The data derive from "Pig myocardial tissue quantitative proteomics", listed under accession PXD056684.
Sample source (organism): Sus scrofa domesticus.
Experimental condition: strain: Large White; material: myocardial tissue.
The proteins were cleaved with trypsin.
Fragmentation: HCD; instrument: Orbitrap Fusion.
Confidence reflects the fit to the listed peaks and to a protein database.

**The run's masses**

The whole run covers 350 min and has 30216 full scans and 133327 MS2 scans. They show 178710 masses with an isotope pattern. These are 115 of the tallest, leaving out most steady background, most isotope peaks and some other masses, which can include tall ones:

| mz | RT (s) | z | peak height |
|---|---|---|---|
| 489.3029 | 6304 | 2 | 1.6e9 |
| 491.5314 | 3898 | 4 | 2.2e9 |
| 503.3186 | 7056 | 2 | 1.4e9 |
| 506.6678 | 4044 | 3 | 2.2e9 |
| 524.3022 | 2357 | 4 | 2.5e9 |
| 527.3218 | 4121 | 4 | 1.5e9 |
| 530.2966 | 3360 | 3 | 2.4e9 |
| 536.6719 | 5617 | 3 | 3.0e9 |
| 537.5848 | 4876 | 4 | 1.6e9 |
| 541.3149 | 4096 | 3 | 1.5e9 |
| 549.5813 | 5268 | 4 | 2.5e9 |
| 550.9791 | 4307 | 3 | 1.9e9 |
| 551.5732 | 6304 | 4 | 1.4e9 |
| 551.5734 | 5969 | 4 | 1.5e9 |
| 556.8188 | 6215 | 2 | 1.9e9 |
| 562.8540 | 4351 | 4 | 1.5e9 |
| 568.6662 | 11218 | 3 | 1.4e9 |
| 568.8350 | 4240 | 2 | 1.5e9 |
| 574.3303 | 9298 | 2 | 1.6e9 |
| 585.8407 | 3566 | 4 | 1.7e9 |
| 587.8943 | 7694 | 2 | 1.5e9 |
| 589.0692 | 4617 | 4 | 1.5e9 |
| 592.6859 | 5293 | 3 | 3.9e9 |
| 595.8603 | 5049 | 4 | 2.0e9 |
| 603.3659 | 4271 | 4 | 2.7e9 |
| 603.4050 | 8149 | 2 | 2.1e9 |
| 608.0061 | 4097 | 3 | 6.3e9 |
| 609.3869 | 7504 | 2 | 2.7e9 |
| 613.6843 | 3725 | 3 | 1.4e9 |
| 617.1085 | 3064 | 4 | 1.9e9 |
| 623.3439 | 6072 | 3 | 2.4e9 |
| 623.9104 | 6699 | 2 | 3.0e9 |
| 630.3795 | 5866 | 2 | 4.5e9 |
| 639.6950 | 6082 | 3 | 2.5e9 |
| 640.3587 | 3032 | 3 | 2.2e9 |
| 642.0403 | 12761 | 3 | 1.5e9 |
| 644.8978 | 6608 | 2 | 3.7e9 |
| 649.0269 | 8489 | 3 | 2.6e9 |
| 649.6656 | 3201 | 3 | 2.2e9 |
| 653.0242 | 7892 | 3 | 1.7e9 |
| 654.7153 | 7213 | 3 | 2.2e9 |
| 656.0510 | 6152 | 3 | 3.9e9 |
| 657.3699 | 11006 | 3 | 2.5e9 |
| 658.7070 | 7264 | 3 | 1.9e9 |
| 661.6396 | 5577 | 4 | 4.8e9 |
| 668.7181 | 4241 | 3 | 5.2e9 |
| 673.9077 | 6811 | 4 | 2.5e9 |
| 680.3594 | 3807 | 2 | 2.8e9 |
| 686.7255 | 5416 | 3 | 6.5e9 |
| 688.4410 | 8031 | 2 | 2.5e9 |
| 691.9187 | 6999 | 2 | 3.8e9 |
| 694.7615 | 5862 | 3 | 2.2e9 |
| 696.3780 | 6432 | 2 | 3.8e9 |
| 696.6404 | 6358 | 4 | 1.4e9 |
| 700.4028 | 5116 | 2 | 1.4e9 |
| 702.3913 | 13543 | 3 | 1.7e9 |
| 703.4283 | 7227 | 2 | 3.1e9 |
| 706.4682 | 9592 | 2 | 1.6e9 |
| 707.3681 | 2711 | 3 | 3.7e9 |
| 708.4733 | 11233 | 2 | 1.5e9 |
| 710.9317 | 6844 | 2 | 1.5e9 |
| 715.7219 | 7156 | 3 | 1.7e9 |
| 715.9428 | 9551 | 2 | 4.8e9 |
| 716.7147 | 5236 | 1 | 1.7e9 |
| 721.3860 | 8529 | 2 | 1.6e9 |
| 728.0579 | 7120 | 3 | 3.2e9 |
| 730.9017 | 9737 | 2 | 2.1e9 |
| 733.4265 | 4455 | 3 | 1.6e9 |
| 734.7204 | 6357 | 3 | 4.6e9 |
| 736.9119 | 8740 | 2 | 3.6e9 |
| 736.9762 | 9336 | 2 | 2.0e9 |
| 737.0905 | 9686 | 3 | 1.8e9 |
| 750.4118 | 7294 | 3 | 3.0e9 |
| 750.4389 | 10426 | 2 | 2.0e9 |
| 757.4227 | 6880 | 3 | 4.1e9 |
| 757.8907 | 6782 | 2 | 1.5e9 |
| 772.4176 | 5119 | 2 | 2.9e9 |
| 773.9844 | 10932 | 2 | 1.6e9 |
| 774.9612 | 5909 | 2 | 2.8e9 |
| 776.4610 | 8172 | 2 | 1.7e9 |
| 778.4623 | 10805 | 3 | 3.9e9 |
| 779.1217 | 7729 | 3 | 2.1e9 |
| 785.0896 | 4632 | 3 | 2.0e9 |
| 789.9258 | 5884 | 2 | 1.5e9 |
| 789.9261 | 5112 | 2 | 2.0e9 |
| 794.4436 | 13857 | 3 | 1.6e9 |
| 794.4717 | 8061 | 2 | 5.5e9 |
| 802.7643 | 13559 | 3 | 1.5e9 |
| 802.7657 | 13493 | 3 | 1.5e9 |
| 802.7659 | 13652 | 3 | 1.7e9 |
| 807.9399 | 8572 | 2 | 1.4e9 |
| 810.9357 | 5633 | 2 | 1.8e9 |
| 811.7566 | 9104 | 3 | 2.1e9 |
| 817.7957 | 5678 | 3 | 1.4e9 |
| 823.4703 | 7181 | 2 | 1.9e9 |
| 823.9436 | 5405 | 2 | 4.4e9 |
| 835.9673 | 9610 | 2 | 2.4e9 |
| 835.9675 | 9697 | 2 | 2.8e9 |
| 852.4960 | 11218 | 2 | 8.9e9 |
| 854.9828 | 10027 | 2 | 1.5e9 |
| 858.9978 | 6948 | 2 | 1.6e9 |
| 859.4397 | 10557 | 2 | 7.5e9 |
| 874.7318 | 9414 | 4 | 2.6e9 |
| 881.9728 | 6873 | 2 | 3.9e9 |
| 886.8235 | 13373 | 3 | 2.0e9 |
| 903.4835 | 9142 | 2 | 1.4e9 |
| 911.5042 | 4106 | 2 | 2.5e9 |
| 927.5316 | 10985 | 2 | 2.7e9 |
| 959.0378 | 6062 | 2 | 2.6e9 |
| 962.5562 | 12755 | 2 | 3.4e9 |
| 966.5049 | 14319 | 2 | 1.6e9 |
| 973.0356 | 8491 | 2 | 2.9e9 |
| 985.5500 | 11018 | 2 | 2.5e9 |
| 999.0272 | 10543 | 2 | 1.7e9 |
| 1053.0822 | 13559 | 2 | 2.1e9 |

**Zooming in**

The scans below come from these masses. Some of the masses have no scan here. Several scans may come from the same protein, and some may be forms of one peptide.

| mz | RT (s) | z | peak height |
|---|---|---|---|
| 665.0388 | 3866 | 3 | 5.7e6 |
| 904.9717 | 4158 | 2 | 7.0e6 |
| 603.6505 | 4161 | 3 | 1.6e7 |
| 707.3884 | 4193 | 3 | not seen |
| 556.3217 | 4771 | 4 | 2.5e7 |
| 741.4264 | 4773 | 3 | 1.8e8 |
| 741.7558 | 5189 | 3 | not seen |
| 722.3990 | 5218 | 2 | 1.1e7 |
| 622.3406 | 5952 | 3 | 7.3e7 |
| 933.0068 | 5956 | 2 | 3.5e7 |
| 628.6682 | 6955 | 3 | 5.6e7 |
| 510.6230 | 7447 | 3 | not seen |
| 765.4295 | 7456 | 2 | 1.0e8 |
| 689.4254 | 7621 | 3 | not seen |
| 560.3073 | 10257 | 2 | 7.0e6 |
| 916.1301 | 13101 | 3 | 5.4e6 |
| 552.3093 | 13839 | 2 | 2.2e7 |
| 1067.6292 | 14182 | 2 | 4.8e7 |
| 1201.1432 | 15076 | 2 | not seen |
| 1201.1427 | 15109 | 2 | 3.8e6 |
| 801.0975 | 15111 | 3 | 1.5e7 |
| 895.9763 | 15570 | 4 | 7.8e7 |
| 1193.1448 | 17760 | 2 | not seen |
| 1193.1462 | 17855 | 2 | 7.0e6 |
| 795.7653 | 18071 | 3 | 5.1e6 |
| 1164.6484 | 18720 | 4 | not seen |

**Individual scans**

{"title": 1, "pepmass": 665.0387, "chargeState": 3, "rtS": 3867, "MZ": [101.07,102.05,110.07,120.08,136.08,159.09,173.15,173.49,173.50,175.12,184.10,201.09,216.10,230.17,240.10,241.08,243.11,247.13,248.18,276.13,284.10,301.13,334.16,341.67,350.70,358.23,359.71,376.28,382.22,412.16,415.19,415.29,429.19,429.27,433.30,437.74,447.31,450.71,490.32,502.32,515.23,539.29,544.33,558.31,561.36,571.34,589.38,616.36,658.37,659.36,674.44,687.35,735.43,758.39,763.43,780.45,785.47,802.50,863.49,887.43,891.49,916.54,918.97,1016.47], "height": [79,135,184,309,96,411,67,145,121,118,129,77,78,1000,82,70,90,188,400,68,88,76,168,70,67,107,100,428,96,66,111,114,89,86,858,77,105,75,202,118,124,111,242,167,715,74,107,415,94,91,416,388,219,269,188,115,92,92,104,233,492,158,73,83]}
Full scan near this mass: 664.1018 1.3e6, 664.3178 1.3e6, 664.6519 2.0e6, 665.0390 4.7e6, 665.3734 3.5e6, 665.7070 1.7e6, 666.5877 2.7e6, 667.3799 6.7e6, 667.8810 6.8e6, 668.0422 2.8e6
Match: K[TMT6plex]GSNFQWNQLQGK[TMT6plex]
Confidence: 95%
Peaks accounted for: y(1) at 376.28; y(2) at 433.30; y(3) at 561.36; y(4) at 674.44; y(5) at 802.50; y(6) at 916.54; b(2) at 415.29; b(3) at 502.32; b(4) at 616.36; b(5) at 763.43; b(5)^2 at 382.22; b(6) at 891.49; b(7)^2 at 539.29; y(3)-17 at 544.33; y(5)-17 at 785.47; b(6)-17^2 at 437.74; a(5) at 735.43; a(6) at 863.49; parent-17^3 at 659.36; int NQ at 243.11; int FQ at 276.13; int WN at 301.13; int QWN at 429.19; immonium Q at 101.07; immonium F at 120.08; immonium W at 159.09; intact tag at 230.17

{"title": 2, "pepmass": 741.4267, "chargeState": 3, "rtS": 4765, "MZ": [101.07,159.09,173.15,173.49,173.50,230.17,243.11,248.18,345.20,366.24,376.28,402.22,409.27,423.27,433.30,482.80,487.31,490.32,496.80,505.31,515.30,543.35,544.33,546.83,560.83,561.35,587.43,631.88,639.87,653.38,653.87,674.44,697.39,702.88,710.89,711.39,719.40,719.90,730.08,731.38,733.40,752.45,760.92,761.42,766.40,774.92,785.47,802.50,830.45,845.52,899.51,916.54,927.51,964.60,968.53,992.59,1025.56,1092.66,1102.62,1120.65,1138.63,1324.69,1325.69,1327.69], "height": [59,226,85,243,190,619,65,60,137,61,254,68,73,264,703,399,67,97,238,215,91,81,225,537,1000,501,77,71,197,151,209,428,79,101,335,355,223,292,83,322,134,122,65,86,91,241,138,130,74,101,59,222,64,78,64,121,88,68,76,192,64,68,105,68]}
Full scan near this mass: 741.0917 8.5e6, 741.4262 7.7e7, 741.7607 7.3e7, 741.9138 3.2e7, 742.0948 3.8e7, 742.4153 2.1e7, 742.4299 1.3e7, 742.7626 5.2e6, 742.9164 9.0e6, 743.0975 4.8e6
Compared with scan 1, this peptide measures about 229.16 Da heavier. Recurring here: that scan's y(1), y(2), y(3), y(4), y(5) and y(6). Shifted by that mass, divided by the ion's charge: scan 1's b(4) to 845.52, b(5) to 992.59, b(5)^2 to 496.80, b(6) to 1120.65, b(7)^2 to 653.87.
Match: [TMT6plex]-K[TMT6plex]GSNFQWNQLQGK[TMT6plex]
Confidence: 99%
Peaks accounted for: y(1) at 376.28; y(2) at 433.30; y(3) at 561.35; y(4) at 674.44; y(5) at 802.50; y(6) at 916.54; y(7) at 1102.62; b(1) at 587.43; b(3)^2 at 366.24; b(4) at 845.52; b(4)^2 at 423.27; b(5) at 992.59; b(5)^2 at 496.80; b(6) at 1120.65; b(6)^2 at 560.83; b(7)^2 at 653.87; b(8)^2 at 710.89; b(9)^2 at 774.92; y(3)-18 at 543.35; y(3)-17 at 544.33; y(5)-17 at 785.47; y(6)-17 at 899.51; b(9)-17^2 at 766.40; a(5) at 964.60; a(6) at 1092.66; int NQ at 243.11; immonium Q at 101.07; immonium W at 159.09; intact tag at 230.17; b(8)^2 iso1 at 711.39
Probable co-eluting peptide: [TMT6plex]-DGLTDVYNK[TMT6plex] [z=2] - b(2) at 402.22; y(2) at 490.32; b(3) at 515.30; y(3) at 653.38; b(5) at 731.38; y(4) at 752.45; b(6) at 830.45; y(6) at 968.53; y(8) at 1138.63

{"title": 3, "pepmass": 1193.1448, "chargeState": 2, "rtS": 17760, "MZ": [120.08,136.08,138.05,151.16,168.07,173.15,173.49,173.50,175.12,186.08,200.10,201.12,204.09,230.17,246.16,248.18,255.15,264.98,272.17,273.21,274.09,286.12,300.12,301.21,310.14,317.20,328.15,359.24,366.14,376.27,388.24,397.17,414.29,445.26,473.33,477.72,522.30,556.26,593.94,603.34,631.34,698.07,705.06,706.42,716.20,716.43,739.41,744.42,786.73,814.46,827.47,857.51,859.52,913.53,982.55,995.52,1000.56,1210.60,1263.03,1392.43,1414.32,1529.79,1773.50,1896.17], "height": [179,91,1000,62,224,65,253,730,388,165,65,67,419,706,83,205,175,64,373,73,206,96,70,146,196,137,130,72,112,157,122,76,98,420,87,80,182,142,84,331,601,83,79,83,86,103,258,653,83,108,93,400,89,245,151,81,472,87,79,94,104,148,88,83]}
Match: [TMT6plex]-SAGWIIPMGLLYDQLPEPR
Confidence: 99%
Peaks accounted for: y(1) at 175.12; y(2) at 272.17; y(6) at 739.41; b(1) at 317.20; b(2) at 388.24; b(3) at 445.26; b(4) at 631.34; b(5) at 744.42; b(6) at 857.51; y(2)-17 at 255.15; a(4) at 603.34; a(5) at 716.43; int PMG at 286.12; immonium Y at 136.08; intact tag at 230.17

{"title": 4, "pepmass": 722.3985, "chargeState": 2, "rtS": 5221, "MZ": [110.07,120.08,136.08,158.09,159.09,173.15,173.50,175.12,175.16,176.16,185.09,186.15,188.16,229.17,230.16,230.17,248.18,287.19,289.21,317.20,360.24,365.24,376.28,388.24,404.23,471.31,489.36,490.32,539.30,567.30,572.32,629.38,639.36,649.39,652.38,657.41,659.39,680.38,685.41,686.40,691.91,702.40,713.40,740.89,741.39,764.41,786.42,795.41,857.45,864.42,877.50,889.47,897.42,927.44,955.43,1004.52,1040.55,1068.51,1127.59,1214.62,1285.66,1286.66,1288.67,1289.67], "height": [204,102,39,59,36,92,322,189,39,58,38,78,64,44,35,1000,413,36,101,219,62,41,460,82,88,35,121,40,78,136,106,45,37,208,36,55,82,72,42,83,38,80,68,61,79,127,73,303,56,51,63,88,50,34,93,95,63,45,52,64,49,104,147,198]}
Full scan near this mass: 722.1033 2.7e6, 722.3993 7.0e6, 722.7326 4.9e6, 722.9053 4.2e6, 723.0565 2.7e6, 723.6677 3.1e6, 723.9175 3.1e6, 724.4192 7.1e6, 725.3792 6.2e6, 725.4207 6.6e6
Match: [TMT6plex]-SSYLDC[Carbamidomethyl]IK[TMT6plex]
Confidence: 99%
Peaks accounted for: y(1) at 376.28; y(2) at 489.36; y(3) at 649.39; y(4) at 764.41; y(5) at 877.50; y(7) at 1127.59; b(1) at 317.20; b(2) at 404.23; b(3) at 567.30; b(4) at 680.38; b(5) at 795.41; b(6) at 955.43; b(7) at 1068.51; a(1) at 289.21; a(3) at 539.30; a(4) at 652.38; a(6) at 927.44; parent-18^2 at 713.40; immonium Y at 136.08; intact tag at 230.17

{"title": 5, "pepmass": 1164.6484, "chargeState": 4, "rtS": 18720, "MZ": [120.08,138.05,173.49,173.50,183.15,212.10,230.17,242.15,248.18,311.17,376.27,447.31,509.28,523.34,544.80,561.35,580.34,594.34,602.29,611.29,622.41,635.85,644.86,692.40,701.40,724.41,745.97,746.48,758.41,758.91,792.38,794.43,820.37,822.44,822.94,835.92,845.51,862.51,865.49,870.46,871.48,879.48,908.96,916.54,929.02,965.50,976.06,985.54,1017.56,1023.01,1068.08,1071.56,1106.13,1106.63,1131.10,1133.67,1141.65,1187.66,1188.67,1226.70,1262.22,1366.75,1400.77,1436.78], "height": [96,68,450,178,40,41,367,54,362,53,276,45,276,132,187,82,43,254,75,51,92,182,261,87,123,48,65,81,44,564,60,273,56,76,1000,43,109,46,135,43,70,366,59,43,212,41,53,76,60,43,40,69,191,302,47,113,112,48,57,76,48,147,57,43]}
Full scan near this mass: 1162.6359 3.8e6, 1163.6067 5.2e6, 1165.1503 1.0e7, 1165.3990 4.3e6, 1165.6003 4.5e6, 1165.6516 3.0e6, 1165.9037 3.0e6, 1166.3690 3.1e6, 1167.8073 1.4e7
Match: [TMT6plex]-DK[TMT6plex]EADAVTLDAGLVFEAGLAPYNLK[TMT6plex]PVVAEFYGQK[TMT6plex]
Confidence: 99%
Peaks accounted for: y(1) at 376.27; y(3) at 561.35; y(4) at 724.41; y(5) at 871.48; y(7) at 1071.56; y(10) at 1366.75; y(11)^2 at 862.51; y(13)^2 at 976.06; y(15)^2 at 1106.13; y(16)^2 at 1141.65; y(18)^2 at 1226.70; y(19)^2 at 1262.22; b(5) at 1017.56; b(5)^2 at 509.28; b(6)^2 at 544.80; b(7) at 1187.66; b(7)^2 at 594.34; b(8)^2 at 644.86; b(9)^2 at 701.40; b(10)^2 at 758.91; b(11)^2 at 794.43; b(12)^2 at 822.94; b(13)^2 at 879.48; b(14)^2 at 929.02; b(18)^2 at 1131.10; b(8)-18^2 at 635.85; b(9)-18^2 at 692.40; int AGL at 242.15; int PYNLK[TMT6plex] at 845.51; immonium F at 120.08; intact tag at 230.17; y(15)^2 iso1 at 1106.63; b(7) iso1 at 1188.67

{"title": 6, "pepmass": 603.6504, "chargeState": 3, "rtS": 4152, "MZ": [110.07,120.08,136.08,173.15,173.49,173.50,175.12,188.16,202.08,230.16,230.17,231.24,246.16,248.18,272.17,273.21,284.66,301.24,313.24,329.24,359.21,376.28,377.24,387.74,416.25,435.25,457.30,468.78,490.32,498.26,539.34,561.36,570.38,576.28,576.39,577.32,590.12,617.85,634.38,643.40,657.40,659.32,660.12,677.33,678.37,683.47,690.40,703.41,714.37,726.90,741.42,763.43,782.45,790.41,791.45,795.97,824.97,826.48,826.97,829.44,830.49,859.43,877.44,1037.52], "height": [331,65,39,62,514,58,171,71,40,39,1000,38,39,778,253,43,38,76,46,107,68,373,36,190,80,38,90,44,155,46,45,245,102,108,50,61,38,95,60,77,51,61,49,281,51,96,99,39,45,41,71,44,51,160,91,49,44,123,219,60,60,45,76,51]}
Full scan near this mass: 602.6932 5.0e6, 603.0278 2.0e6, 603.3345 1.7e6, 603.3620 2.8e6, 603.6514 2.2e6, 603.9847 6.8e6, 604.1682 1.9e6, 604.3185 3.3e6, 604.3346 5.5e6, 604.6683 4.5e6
Match: [TMT6plex]-WC[Carbamidomethyl]TISNQEANK[TMT6plex]
Confidence: 99%
Peaks accounted for: y(1) at 376.28; y(2) at 490.32; y(3) at 561.36; y(4) at 690.40; b(1) at 416.25; b(2) at 576.28; b(3) at 677.33; b(4) at 790.41; b(5) at 877.44; b(3)-18 at 659.32; b(5)-18 at 859.43; intact tag at 230.17

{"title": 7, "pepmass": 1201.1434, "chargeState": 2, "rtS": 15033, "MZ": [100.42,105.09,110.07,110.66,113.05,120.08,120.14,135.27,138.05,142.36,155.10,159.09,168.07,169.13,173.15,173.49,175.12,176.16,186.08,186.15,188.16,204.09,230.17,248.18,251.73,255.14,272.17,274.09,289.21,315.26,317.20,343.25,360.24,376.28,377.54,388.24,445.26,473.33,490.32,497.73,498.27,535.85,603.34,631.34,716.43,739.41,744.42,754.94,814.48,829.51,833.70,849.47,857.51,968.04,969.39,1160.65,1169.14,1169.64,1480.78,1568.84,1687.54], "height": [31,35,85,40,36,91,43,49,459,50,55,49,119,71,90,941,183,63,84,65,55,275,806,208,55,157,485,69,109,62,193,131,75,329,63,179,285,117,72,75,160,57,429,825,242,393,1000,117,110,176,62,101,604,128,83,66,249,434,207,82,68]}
Against scan 3, the neutral mass is about 16.00 Da heavier. Shared peaks include scan 3's b(2), b(3), b(4), b(5), b(6), y(1), y(2) and y(6).
Match: [TMT6plex]-SAGWIIPM[Oxidation]GLLYDQLPEPR
Confidence: 99%
Peaks accounted for: y(1) at 175.12; y(2) at 272.17; y(4) at 498.27; y(6) at 739.41; b(1) at 317.20; b(2) at 388.24; b(3) at 445.26; b(4) at 631.34; b(5) at 744.42; b(6) at 857.51; y(2)-17 at 255.14; y(13)-64 at 1480.78; a(1) at 289.21; a(2) at 360.24; a(4) at 603.34; a(5) at 716.43; a(6) at 829.51; parent-64^2 at 1169.14; immonium W at 159.09; intact tag at 230.17; parent-64^2 iso1 at 1169.64

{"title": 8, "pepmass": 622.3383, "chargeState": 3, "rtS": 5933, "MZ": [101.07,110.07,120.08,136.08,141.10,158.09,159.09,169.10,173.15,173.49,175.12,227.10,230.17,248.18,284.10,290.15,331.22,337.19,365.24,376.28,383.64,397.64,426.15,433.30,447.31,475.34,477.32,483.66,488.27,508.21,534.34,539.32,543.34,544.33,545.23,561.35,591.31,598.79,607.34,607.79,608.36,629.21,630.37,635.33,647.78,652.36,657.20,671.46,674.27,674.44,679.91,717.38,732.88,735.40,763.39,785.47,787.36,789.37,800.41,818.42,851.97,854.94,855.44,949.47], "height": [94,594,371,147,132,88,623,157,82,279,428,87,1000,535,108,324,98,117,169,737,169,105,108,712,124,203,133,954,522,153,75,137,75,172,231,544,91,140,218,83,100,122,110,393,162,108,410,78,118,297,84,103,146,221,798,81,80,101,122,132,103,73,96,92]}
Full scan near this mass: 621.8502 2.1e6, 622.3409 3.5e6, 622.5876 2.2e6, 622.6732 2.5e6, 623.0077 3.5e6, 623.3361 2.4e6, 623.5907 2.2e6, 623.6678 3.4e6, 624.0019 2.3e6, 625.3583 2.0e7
Against scan 1, the neutral mass is about 128.10 Da lighter. Shared peaks include scan 1's y(1), y(2), y(3) and y(4). Shifted by that mass: that scan's b(4) to 488.27 (b(3) here), b(5) to 635.33 (b(4) here), b(6) to 763.39 (b(5) here).
Match: [TMT6plex]-GSNFQWNQLQGK[TMT6plex]
Confidence: 99%
Peaks accounted for: y(1) at 376.28; y(2) at 433.30; y(3) at 561.35; y(4) at 674.44; b(3) at 488.27; b(4) at 635.33; b(5) at 763.39; b(6) at 949.47; y(3)-17 at 544.33; y(5)-17 at 785.47; a(4) at 607.34; a(5) at 735.40; immonium Q at 101.07; immonium F at 120.08; immonium W at 159.09; intact tag at 230.17

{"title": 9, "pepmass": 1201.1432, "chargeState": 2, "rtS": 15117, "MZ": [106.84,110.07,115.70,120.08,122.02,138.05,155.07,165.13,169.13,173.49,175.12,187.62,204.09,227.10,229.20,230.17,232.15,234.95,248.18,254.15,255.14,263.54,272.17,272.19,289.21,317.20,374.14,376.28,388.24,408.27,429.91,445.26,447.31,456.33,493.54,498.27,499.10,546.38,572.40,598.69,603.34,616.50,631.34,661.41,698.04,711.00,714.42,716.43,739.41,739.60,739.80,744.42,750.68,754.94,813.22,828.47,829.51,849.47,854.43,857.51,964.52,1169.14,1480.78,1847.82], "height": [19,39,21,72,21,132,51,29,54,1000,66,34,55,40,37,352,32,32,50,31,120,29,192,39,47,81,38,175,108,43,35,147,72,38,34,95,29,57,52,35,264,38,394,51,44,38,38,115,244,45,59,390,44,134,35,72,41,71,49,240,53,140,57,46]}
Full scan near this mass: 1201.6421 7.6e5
Same precursor as scan 7. Shared peaks include that scan's b(3), b(4), b(5), b(6), y(1), y(2), y(4) and y(6).
Match: [TMT6plex]-SAGWIIPM[Oxidation]GLLYDQLPEPR
Confidence: 99%
Peaks accounted for: y(1) at 175.12; y(2) at 272.17; y(4) at 498.27; y(6) at 739.41; y(7) at 854.43; b(1) at 317.20; b(2) at 388.24; b(3) at 445.26; b(4) at 631.34; b(5) at 744.42; b(6) at 857.51; y(2)-17 at 255.14; y(13)-64 at 1480.78; a(1) at 289.21; a(4) at 603.34; a(5) at 716.43; a(6) at 829.51; parent-64^2 at 1169.14; intact tag at 230.17

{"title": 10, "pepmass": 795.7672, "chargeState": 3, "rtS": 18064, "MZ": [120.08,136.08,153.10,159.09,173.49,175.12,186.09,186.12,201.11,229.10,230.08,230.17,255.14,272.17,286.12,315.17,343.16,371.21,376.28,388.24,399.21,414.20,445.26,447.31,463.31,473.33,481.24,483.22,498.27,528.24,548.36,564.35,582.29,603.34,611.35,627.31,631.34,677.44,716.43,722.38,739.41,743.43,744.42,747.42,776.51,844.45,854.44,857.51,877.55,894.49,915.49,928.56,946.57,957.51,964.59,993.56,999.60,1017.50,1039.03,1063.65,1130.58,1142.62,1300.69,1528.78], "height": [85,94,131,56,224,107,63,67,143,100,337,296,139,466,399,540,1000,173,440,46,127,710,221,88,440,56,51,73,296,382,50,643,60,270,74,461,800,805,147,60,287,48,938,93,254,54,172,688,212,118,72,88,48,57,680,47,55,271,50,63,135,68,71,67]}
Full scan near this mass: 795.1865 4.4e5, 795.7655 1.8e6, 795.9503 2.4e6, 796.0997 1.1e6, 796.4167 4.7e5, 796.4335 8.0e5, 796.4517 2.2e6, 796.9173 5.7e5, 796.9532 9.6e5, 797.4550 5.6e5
Same neutral mass as scan 3, in a different charge state, but 5 min later. Shared peaks include that scan's b(2), b(3), b(4), b(5), b(6), y(1), y(2) and y(6).
Match: [TMT6plex]-SAGWIIPMGLLYDQLPEPR
Confidence: 99%
Peaks accounted for: y(1) at 175.12; y(2) at 272.17; y(4) at 498.27; y(5) at 611.35; y(6) at 739.41; y(7) at 854.44; y(8) at 1017.50; y(9) at 1130.58; y(11) at 1300.69; y(13) at 1528.78; b(2) at 388.24; b(3) at 445.26; b(4) at 631.34; b(5) at 744.42; b(6) at 857.51; b(9) at 1142.62; y(2)-17 at 255.14; y(4)-17 at 481.24; y(6)-17 at 722.38; a(4) at 603.34; a(5) at 716.43; int PMG at 286.12; int IPMG at 399.21; immonium Y at 136.08; immonium W at 159.09; intact tag at 230.17

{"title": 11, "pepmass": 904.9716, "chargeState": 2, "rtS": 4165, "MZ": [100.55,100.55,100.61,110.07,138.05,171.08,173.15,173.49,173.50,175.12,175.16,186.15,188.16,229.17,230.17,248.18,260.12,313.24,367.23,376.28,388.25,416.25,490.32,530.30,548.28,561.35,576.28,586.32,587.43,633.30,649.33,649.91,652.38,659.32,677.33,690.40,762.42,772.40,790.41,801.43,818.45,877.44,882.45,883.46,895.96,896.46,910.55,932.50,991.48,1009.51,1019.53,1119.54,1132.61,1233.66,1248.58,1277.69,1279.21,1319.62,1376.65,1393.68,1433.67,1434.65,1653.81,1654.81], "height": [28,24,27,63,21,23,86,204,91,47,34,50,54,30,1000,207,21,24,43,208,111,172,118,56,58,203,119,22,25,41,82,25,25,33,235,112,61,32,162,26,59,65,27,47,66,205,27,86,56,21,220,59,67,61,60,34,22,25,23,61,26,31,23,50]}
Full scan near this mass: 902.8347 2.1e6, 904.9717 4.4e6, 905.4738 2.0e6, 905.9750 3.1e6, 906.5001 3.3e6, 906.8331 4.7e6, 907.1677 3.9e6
Same neutral mass as scan 6, at another charge and at about the same time. Recurring here: scan 6's b(2), b(3), b(4), b(5), y(1), y(2), y(3) and y(4).
Match: [TMT6plex]-WC[Carbamidomethyl]TISNQEANK[TMT6plex]
Confidence: 99%
Peaks accounted for: y(1) at 376.28; y(2) at 490.32; y(3) at 561.35; y(4) at 690.40; y(5) at 818.45; y(6) at 932.50; y(7) at 1019.53; y(8) at 1132.61; y(9) at 1233.66; y(10) at 1393.68; b(1) at 416.25; b(2) at 576.28; b(3) at 677.33; b(4) at 790.41; b(5) at 877.44; b(6) at 991.48; b(7) at 1119.54; b(8) at 1248.58; b(9) at 1319.62; b(10) at 1433.67; y(5)-17 at 801.43; y(10)-17 at 1376.65; b(3)-18 at 659.32; b(4)-18 at 772.40; a(1) at 388.25; a(2) at 548.28; a(3) at 649.33; a(4) at 762.42; parent-18^2 at 895.96; parent-17^2 at 896.46; intact tag at 230.17

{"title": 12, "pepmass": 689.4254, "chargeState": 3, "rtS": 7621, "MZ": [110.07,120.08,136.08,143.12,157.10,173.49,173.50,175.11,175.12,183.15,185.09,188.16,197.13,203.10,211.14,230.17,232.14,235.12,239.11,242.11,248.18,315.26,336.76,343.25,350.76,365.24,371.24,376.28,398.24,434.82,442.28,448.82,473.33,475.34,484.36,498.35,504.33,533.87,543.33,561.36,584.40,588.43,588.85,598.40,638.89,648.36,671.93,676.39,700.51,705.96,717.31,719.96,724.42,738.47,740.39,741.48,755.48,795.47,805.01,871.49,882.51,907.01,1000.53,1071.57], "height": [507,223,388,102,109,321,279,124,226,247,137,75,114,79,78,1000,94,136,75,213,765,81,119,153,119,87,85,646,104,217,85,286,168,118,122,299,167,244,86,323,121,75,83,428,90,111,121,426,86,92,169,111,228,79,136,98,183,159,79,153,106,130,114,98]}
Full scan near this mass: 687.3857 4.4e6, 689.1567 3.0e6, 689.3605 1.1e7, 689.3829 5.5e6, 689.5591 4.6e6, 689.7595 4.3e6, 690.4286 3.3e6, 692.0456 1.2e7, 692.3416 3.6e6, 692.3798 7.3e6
Compared with scan 5, this peptide measures about 2589.31 Da lighter. Shared peaks include that scan's y(1), y(3), y(4), y(5) and y(7).
Match: [TMT6plex]-LK[TMT6plex]PVVAEFYGQK[TMT6plex]
Confidence: 99%
Peaks accounted for: y(1) at 376.28; y(2) at 504.33; y(3) at 561.36; y(4) at 724.42; y(5) at 871.49; y(6) at 1000.53; y(7) at 1071.57; b(1) at 343.25; b(2) at 700.51; b(2)^2 at 350.76; b(4)^2 at 448.82; b(5)^2 at 498.35; b(6)^2 at 533.87; b(7)^2 at 598.40; b(8)^2 at 671.93; a(1) at 315.26; immonium F at 120.08; immonium Y at 136.08; intact tag at 230.17

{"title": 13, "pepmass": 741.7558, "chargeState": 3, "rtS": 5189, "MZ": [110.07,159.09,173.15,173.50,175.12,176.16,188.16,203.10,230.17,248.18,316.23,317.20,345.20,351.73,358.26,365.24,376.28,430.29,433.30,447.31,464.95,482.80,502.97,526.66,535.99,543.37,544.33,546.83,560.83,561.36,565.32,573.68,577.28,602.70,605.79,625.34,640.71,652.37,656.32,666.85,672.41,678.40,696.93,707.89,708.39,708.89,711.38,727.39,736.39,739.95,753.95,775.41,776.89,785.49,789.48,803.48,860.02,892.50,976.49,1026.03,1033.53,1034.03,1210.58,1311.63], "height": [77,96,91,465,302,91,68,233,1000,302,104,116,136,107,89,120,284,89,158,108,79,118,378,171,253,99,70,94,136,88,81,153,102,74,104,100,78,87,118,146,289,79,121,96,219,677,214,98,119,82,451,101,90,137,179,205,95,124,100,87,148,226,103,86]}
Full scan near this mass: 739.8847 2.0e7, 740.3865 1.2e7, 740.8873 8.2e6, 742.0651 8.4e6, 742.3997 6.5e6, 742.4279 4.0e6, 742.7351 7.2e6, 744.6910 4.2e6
Compared with scan 2, the neutral mass is about 0.99 Da heavier. The peaks in common include that scan's b(6)^2, y(1), y(2) and y(3). Moved by the same mass, divided by the ion's charge: that scan's b(8)^2 to 711.38, b(9)^2 to 775.41.
Match: [TMT6plex]-K[TMT6plex]GSNFQWN[Deamidated]QLQGK[TMT6plex]
Confidence: 60%
Runners-up: [TMT6plex]-K[TMT6plex]GSNFQWNQ[Deamidated]LQGK[TMT6plex] (10%)
These differ only in where the modification sits.
Fragments explained for the leading candidate: y(1) at 376.28; y(2) at 433.30; y(3) at 561.36; b(6)^2 at 560.83; b(8)^2 at 711.38; b(9)^2 at 775.41; y(1)-18 at 358.26; y(3)-17 at 544.33; immonium W at 159.09; intact tag at 230.17

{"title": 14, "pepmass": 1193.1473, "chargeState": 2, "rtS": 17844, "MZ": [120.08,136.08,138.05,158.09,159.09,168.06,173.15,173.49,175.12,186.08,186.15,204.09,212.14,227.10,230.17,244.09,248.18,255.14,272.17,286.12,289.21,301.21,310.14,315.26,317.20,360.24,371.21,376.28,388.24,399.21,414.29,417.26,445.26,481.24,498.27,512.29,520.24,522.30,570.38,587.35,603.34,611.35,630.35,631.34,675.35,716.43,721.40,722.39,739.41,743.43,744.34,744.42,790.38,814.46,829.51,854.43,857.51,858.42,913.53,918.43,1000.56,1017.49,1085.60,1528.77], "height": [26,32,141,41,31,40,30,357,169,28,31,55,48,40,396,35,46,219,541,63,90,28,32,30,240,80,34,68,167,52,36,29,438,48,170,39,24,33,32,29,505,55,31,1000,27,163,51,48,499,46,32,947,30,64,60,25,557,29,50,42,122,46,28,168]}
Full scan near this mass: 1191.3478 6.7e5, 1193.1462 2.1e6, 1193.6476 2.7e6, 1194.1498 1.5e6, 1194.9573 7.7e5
Same neutral mass as scan 10, at another charge, but 4 min earlier. Shared peaks include scan 10's y(1), y(2), y(4), y(5), y(6), y(7), y(8) and y(13).
Match: [TMT6plex]-SAGWIIPMGLLYDQLPEPR
Confidence: 99%
Peaks accounted for: y(1) at 175.12; y(2) at 272.17; y(4) at 498.27; y(5) at 611.35; y(6) at 739.41; y(7) at 854.43; y(8) at 1017.49; y(13) at 1528.77; b(1) at 317.20; b(2) at 388.24; b(3) at 445.26; b(4) at 631.34; b(5) at 744.42; b(6) at 857.51; b(8) at 1085.60; y(1)-17 at 158.09; y(2)-17 at 255.14; y(4)-17 at 481.24; y(6)-18 at 721.40; y(6)-17 at 722.39; a(1) at 289.21; a(2) at 360.24; a(3) at 417.26; a(4) at 603.34; a(5) at 716.43; a(6) at 829.51; int PE at 227.10; int DQ at 244.09; int PMG at 286.12; int IPMG at 399.21; int PMGLL at 512.29; int LYDQ at 520.24; int PMGLLY at 675.35; immonium Y at 136.08; immonium W at 159.09; intact tag at 230.17

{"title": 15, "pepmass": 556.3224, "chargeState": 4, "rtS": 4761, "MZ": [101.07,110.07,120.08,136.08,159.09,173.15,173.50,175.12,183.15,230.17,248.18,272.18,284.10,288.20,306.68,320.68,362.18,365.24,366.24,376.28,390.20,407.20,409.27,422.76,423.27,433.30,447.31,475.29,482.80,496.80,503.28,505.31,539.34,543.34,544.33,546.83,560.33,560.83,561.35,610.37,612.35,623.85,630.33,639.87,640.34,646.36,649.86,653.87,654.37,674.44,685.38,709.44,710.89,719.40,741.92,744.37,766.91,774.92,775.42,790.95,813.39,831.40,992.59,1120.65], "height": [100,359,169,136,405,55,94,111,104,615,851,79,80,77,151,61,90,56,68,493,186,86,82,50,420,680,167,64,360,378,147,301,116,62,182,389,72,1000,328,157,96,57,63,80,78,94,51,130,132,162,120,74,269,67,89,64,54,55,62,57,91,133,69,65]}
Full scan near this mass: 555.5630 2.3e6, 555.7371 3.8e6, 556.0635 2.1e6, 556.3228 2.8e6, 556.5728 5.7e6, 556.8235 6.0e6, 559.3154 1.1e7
The same neutral mass as scan 2, in a different charge state and at about the same time. The peaks in common include that scan's b(6)^2, b(7)^2, b(8)^2, b(9)^2, y(1), y(2), y(3) and y(4).
Match: [TMT6plex]-K[TMT6plex]GSNFQWNQLQGK[TMT6plex]
Confidence: 99%
Peaks accounted for: y(1) at 376.28; y(2) at 433.30; y(3) at 561.35; y(4) at 674.44; b(3)^2 at 366.24; b(4)^2 at 423.27; b(5) at 992.59; b(5)^2 at 496.80; b(6) at 1120.65; b(6)^2 at 560.83; b(7)^2 at 653.87; b(8)^2 at 710.89; b(9)^2 at 774.92; y(3)-18 at 543.34; y(3)-17 at 544.33; immonium Q at 101.07; immonium F at 120.08; immonium W at 159.09; intact tag at 230.17; b(7)^2 iso1 at 654.37; b(9)^2 iso1 at 775.42

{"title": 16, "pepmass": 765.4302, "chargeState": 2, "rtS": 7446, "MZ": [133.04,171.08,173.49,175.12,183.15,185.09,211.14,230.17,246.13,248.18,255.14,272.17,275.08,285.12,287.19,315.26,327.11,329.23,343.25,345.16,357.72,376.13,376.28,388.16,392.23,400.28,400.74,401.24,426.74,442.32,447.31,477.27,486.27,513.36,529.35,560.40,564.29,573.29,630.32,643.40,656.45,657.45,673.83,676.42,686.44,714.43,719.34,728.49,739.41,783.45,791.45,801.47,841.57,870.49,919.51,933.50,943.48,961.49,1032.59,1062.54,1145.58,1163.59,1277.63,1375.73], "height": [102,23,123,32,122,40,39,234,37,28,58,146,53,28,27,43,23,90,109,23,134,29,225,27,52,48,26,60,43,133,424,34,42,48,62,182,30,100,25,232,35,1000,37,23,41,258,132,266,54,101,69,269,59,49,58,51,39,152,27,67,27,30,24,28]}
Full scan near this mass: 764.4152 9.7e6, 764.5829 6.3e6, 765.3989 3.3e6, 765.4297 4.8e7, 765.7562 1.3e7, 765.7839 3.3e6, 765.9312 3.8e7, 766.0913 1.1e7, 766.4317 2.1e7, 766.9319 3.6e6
Against scan 3, the neutral mass is about 855.43 Da lighter. Shared peaks include that scan's y(1), y(2) and y(6).
Match: [TMT6plex]-GLLYDQLPEPR
Confidence: 90%
Peaks accounted for: y(1) at 175.12; y(2) at 272.17; y(6) at 739.41; b(1) at 287.19; b(2) at 400.28; b(3) at 513.36; b(4) at 676.42; b(5) at 791.45; b(6) at 919.51; b(7) at 1032.59; y(2)-17 at 255.14; intact tag at 230.17

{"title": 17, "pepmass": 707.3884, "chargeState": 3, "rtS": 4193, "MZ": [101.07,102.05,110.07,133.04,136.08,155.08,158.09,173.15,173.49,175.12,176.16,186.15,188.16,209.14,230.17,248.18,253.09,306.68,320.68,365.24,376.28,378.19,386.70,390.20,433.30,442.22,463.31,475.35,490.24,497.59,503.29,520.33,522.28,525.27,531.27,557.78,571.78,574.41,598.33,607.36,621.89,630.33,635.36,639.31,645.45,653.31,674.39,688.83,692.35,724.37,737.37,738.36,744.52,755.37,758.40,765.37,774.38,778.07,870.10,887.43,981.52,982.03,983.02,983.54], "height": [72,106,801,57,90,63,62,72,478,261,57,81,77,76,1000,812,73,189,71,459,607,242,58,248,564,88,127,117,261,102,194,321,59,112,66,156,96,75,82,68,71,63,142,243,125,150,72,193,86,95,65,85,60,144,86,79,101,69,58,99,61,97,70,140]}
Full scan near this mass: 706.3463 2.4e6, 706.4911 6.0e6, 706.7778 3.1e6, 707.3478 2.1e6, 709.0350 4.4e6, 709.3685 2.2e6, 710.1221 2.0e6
Match: [TMT6plex]-DNPQTH[Carbamidomethyl]YYAVAVVK[TMT6plex]
Confidence: 70%
Peaks accounted for: y(1) at 376.28; y(2) at 475.35; y(3) at 574.41; y(4) at 645.45; y(5) at 744.52; b(6)^2 at 490.24; b(7)^2 at 571.78; b(8)^2 at 653.31; b(9)^2 at 688.83; b(10)^2 at 738.36; b(2)-17 at 442.22; b(11)-17^2 at 765.37; immonium Q at 101.07; immonium H at 110.07; immonium Y at 136.08; intact tag at 230.17

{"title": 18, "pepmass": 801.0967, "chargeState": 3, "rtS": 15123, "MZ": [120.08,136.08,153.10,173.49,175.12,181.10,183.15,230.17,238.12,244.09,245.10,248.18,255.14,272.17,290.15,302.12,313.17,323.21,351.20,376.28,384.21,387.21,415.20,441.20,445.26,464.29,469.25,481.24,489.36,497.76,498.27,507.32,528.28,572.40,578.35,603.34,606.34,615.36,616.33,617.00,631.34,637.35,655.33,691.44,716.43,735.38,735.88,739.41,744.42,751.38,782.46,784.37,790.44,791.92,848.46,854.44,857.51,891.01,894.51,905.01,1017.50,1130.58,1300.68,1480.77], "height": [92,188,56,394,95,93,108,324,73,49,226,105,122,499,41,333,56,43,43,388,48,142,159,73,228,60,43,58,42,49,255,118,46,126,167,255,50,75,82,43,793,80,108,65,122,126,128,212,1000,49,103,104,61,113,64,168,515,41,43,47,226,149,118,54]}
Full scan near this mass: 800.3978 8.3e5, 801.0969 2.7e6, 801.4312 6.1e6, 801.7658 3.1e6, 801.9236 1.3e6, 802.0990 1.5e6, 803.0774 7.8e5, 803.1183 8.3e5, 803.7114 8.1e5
The same neutral mass as scan 9, in a different charge state and at about the same time. Recurring here: that scan's b(4), b(5), b(6), y(1), y(2), y(4), y(6) and y(7).
Match: [TMT6plex]-SAGWIIPM[Oxidation]GLLYDQLPEPR
Confidence: 99%
Peaks accounted for: y(1) at 175.12; y(2) at 272.17; y(4) at 498.27; y(6) at 739.41; y(7) at 854.44; y(8) at 1017.50; y(9) at 1130.58; y(11) at 1300.68; b(3) at 445.26; b(4) at 631.34; b(5) at 744.42; b(6) at 857.51; y(2)-17 at 255.14; y(4)-17 at 481.24; y(13)-64 at 1480.77; a(4) at 603.34; a(5) at 716.43; int DQ at 244.09; int PM[Oxidation] at 245.10; int PM[Oxidation]G at 302.12; int IPM[Oxidation]G at 415.20; int PM[Oxidation]GLL at 528.28; immonium Y at 136.08; intact tag at 230.17

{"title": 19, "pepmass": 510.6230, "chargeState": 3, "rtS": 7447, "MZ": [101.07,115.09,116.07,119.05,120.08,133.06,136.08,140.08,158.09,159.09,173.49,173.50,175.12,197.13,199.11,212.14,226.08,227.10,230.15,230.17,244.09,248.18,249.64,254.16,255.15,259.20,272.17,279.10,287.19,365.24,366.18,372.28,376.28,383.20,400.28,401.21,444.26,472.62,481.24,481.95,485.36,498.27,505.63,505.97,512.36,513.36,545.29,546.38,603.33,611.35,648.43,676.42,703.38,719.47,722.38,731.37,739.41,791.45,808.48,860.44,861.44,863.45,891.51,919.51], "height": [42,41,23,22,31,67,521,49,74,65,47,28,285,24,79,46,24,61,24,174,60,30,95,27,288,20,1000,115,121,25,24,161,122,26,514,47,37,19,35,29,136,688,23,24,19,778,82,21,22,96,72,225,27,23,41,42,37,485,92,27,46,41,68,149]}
The same neutral mass as scan 16, in a different charge state and at about the same time. Recurring here: that scan's b(2), b(3), b(4), b(5), b(6), y(1), y(2) and y(6).
Match: [TMT6plex]-GLLYDQLPEPR
Confidence: 99%
Peaks accounted for: y(1) at 175.12; y(2) at 272.17; y(3) at 401.21; y(4) at 498.27; y(4)^2 at 249.64; y(5) at 611.35; y(6) at 739.41; b(1) at 287.19; b(2) at 400.28; b(3) at 513.36; b(4) at 676.42; b(5) at 791.45; b(6) at 919.51; y(1)-17 at 158.09; y(2)-18 at 254.16; y(2)-17 at 255.15; y(3)-18 at 383.20; y(4)-17 at 481.24; y(6)-17 at 722.38; a(1) at 259.20; a(2) at 372.28; a(3) at 485.36; a(4) at 648.43; a(6) at 891.51; int PE-28 at 199.11; int PE at 227.10; int DQ at 244.09; int YD at 279.10; immonium Q at 101.07; immonium Y at 136.08; intact tag at 230.17

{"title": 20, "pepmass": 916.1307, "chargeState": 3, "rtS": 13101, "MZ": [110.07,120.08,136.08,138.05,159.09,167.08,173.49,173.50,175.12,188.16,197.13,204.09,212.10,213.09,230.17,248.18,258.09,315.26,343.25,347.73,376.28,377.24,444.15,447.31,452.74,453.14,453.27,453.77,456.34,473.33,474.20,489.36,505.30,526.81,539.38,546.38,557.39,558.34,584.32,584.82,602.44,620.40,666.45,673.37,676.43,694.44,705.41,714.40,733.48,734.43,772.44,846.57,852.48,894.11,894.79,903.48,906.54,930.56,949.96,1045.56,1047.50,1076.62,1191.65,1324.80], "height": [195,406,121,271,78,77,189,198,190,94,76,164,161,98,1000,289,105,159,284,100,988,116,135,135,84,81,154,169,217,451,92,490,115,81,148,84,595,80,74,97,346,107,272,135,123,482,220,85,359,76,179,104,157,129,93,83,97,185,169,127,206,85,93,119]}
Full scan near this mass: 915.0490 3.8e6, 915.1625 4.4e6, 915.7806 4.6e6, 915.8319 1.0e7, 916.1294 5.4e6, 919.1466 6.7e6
Match: [TMT6plex]-AVASFFSSSC[Carbamidomethyl]VPC[Carbamidomethyl]ADPVNFPK[TMT6plex] selected as M+1
Confidence: 90%
Peaks accounted for: y(1) at 376.28; y(2) at 473.33; y(3) at 620.40; y(6) at 930.56; b(4) at 558.34; b(5) at 705.41; b(6) at 852.48; int PC[Carbamidomethyl]AD at 444.15; immonium F at 120.08; intact tag at 230.17

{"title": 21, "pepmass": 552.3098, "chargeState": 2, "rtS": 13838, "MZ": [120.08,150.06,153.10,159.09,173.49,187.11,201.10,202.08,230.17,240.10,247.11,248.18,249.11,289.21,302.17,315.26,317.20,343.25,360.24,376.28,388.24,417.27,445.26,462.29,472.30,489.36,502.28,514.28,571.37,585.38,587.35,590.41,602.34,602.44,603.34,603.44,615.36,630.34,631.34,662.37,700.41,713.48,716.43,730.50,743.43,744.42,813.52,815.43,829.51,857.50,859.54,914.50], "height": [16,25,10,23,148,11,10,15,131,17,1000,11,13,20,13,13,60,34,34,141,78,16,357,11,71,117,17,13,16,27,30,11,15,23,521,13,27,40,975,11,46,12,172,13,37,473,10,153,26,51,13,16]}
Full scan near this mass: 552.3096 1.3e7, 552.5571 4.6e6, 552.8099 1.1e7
Against scan 3, the neutral mass is about 1281.67 Da lighter. Shared peaks include that scan's b(1), b(2), b(3), b(4), b(5) and b(6).
Match: [TMT6plex]-SAGWIIPM
Confidence: 99%
Peaks accounted for: y(1) at 150.06; y(2) at 247.11; b(1) at 317.20; b(2) at 388.24; b(3) at 445.26; b(4) at 631.34; b(5) at 744.42; b(6) at 857.50; a(1) at 289.21; a(2) at 360.24; a(3) at 417.27; a(4) at 603.34; a(5) at 716.43; a(6) at 829.51; immonium W at 159.09; intact tag at 230.17

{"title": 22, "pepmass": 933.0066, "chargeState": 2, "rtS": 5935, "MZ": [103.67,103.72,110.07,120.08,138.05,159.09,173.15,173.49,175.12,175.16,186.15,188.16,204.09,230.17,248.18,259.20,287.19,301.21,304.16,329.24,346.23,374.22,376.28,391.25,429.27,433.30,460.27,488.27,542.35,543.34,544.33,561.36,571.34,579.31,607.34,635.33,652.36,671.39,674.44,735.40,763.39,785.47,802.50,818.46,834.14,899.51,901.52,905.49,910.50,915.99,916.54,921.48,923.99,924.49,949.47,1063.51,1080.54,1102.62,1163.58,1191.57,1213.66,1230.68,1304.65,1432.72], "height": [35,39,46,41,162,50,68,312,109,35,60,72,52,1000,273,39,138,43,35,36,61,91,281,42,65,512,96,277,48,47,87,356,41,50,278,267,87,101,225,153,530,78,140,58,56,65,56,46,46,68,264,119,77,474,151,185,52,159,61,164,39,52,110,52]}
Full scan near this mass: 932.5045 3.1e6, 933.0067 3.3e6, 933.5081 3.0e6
The same neutral mass as scan 8, in a different charge state and at about the same time. Recurring here: scan 8's b(3), b(4), b(5), b(6), y(1), y(2), y(3) and y(4).
Match: [TMT6plex]-GSNFQWNQLQGK[TMT6plex]
Confidence: 99%
Peaks accounted for: y(1) at 376.28; y(2) at 433.30; y(3) at 561.36; y(4) at 674.44; y(5) at 802.50; y(6) at 916.54; y(7) at 1102.62; y(8) at 1230.68; b(1) at 287.19; b(2) at 374.22; b(3) at 488.27; b(4) at 635.33; b(5) at 763.39; b(6) at 949.47; b(7) at 1063.51; b(8) at 1191.57; b(9) at 1304.65; b(10) at 1432.72; y(3)-17 at 544.33; y(5)-17 at 785.47; y(6)-17 at 899.51; y(8)-17 at 1213.66; a(1) at 259.20; a(2) at 346.23; a(3) at 460.27; a(4) at 607.34; a(5) at 735.40; a(6) at 921.48; a(8) at 1163.58; parent-18^2 at 923.99; parent-17^2 at 924.49; immonium F at 120.08; immonium W at 159.09; intact tag at 230.17

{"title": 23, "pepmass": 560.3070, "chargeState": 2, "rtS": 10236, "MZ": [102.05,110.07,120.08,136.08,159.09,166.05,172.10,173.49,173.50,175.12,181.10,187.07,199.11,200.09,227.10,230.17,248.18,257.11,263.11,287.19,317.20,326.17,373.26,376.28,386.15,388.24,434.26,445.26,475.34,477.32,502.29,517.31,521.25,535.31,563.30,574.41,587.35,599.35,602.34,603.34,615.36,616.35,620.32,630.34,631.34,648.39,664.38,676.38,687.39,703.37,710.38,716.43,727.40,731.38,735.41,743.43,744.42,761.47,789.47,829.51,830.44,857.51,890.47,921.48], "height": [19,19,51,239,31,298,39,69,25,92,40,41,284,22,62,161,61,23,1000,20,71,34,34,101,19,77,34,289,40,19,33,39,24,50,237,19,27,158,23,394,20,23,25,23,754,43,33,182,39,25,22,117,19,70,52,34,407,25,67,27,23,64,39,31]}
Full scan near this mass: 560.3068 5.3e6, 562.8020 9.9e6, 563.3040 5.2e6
Against scan 21, this peptide measures about 15.99 Da heavier. Recurring here: scan 21's b(1), b(2), b(3), b(4), b(5) and b(6). Moved by the same mass: scan 21's y(1) to 166.05, y(2) to 263.11.
Match: [TMT6plex]-SAGWIIPM[Oxidation]
Confidence: 98%
Peaks accounted for: y(1) at 166.05; y(2) at 263.11; b(1) at 317.20; b(2) at 388.24; b(3) at 445.26; b(4) at 631.34; b(5) at 744.42; b(6) at 857.51; y(1)-64 at 102.05; y(2)-64 at 199.11; a(4) at 603.34; a(5) at 716.43; a(6) at 829.51; immonium W at 159.09; intact tag at 230.17

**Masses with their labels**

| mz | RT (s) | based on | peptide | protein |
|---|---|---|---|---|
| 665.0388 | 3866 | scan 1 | K[TMT6plex]GSNFQWNQLQGK[TMT6plex] | TF |
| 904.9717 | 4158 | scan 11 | [TMT6plex]-WC[Carbamidomethyl]TISNQEANK[TMT6plex] | TF |
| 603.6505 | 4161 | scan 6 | [TMT6plex]-WC[Carbamidomethyl]TISNQEANK[TMT6plex] | TF |
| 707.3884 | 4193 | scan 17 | [TMT6plex]-DNPQTH[Carbamidomethyl]YYAVAVVK[TMT6plex] (uncertain) | TF, if the peptide is right |
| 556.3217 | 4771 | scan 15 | [TMT6plex]-K[TMT6plex]GSNFQWNQLQGK[TMT6plex] | TF |
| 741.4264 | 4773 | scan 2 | [TMT6plex]-K[TMT6plex]GSNFQWNQLQGK[TMT6plex] | TF |
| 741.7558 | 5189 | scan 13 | [TMT6plex]-K[TMT6plex]GSNFQWN[Deamidated]QLQGK[TMT6plex] (uncertain) | TF, if the peptide is right |
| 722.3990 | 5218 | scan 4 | [TMT6plex]-SSYLDC[Carbamidomethyl]IK[TMT6plex] | TF |
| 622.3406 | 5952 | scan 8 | [TMT6plex]-GSNFQWNQLQGK[TMT6plex] | TF |
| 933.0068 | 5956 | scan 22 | [TMT6plex]-GSNFQWNQLQGK[TMT6plex] | TF |
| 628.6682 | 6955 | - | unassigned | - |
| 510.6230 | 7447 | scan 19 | [TMT6plex]-GLLYDQLPEPR | TF |
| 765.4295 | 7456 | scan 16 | [TMT6plex]-GLLYDQLPEPR | TF |
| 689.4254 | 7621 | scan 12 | [TMT6plex]-LK[TMT6plex]PVVAEFYGQK[TMT6plex] | TF |
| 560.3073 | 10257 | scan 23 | [TMT6plex]-SAGWIIPM[Oxidation] | TF (or a close relative) |
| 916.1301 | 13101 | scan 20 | [TMT6plex]-AVASFFSSSC[Carbamidomethyl]VPC[Carbamidomethyl]ADPVNFPK[TMT6plex] selected as M+1 | TF |
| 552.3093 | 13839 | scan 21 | [TMT6plex]-SAGWIIPM | TF (or a close relative) |
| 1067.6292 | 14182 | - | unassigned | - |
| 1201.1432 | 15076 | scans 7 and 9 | [TMT6plex]-SAGWIIPM[Oxidation]GLLYDQLPEPR | TF |
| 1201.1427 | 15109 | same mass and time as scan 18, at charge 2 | [TMT6plex]-SAGWIIPM[Oxidation]GLLYDQLPEPR | TF |
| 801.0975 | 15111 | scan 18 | [TMT6plex]-SAGWIIPM[Oxidation]GLLYDQLPEPR | TF |
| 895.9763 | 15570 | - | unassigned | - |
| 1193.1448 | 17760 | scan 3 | [TMT6plex]-SAGWIIPMGLLYDQLPEPR | TF |
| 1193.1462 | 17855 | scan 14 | [TMT6plex]-SAGWIIPMGLLYDQLPEPR | TF |
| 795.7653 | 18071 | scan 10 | [TMT6plex]-SAGWIIPMGLLYDQLPEPR | TF |
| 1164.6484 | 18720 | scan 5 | [TMT6plex]-DK[TMT6plex]EADAVTLDAGLVFEAGLAPYNLK[TMT6plex]PVVAEFYGQK[TMT6plex] | TF |

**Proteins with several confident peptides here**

- Scans 1, 2, 3, 4, 5, 6, 7, 8, 9, 10, 11, 12, 14, 15, 16, 18, 19, 20, 21, 22 and 23: 10 peptides of Serotransferrin (TF, P09571). These scans cover residues 8-18, 42-49, 53-87, 102-114, 124-142 and 148-168 of its 696 residues. 1 of the peptides could also come from a close relative. Scans 13 and 17 may belong here too.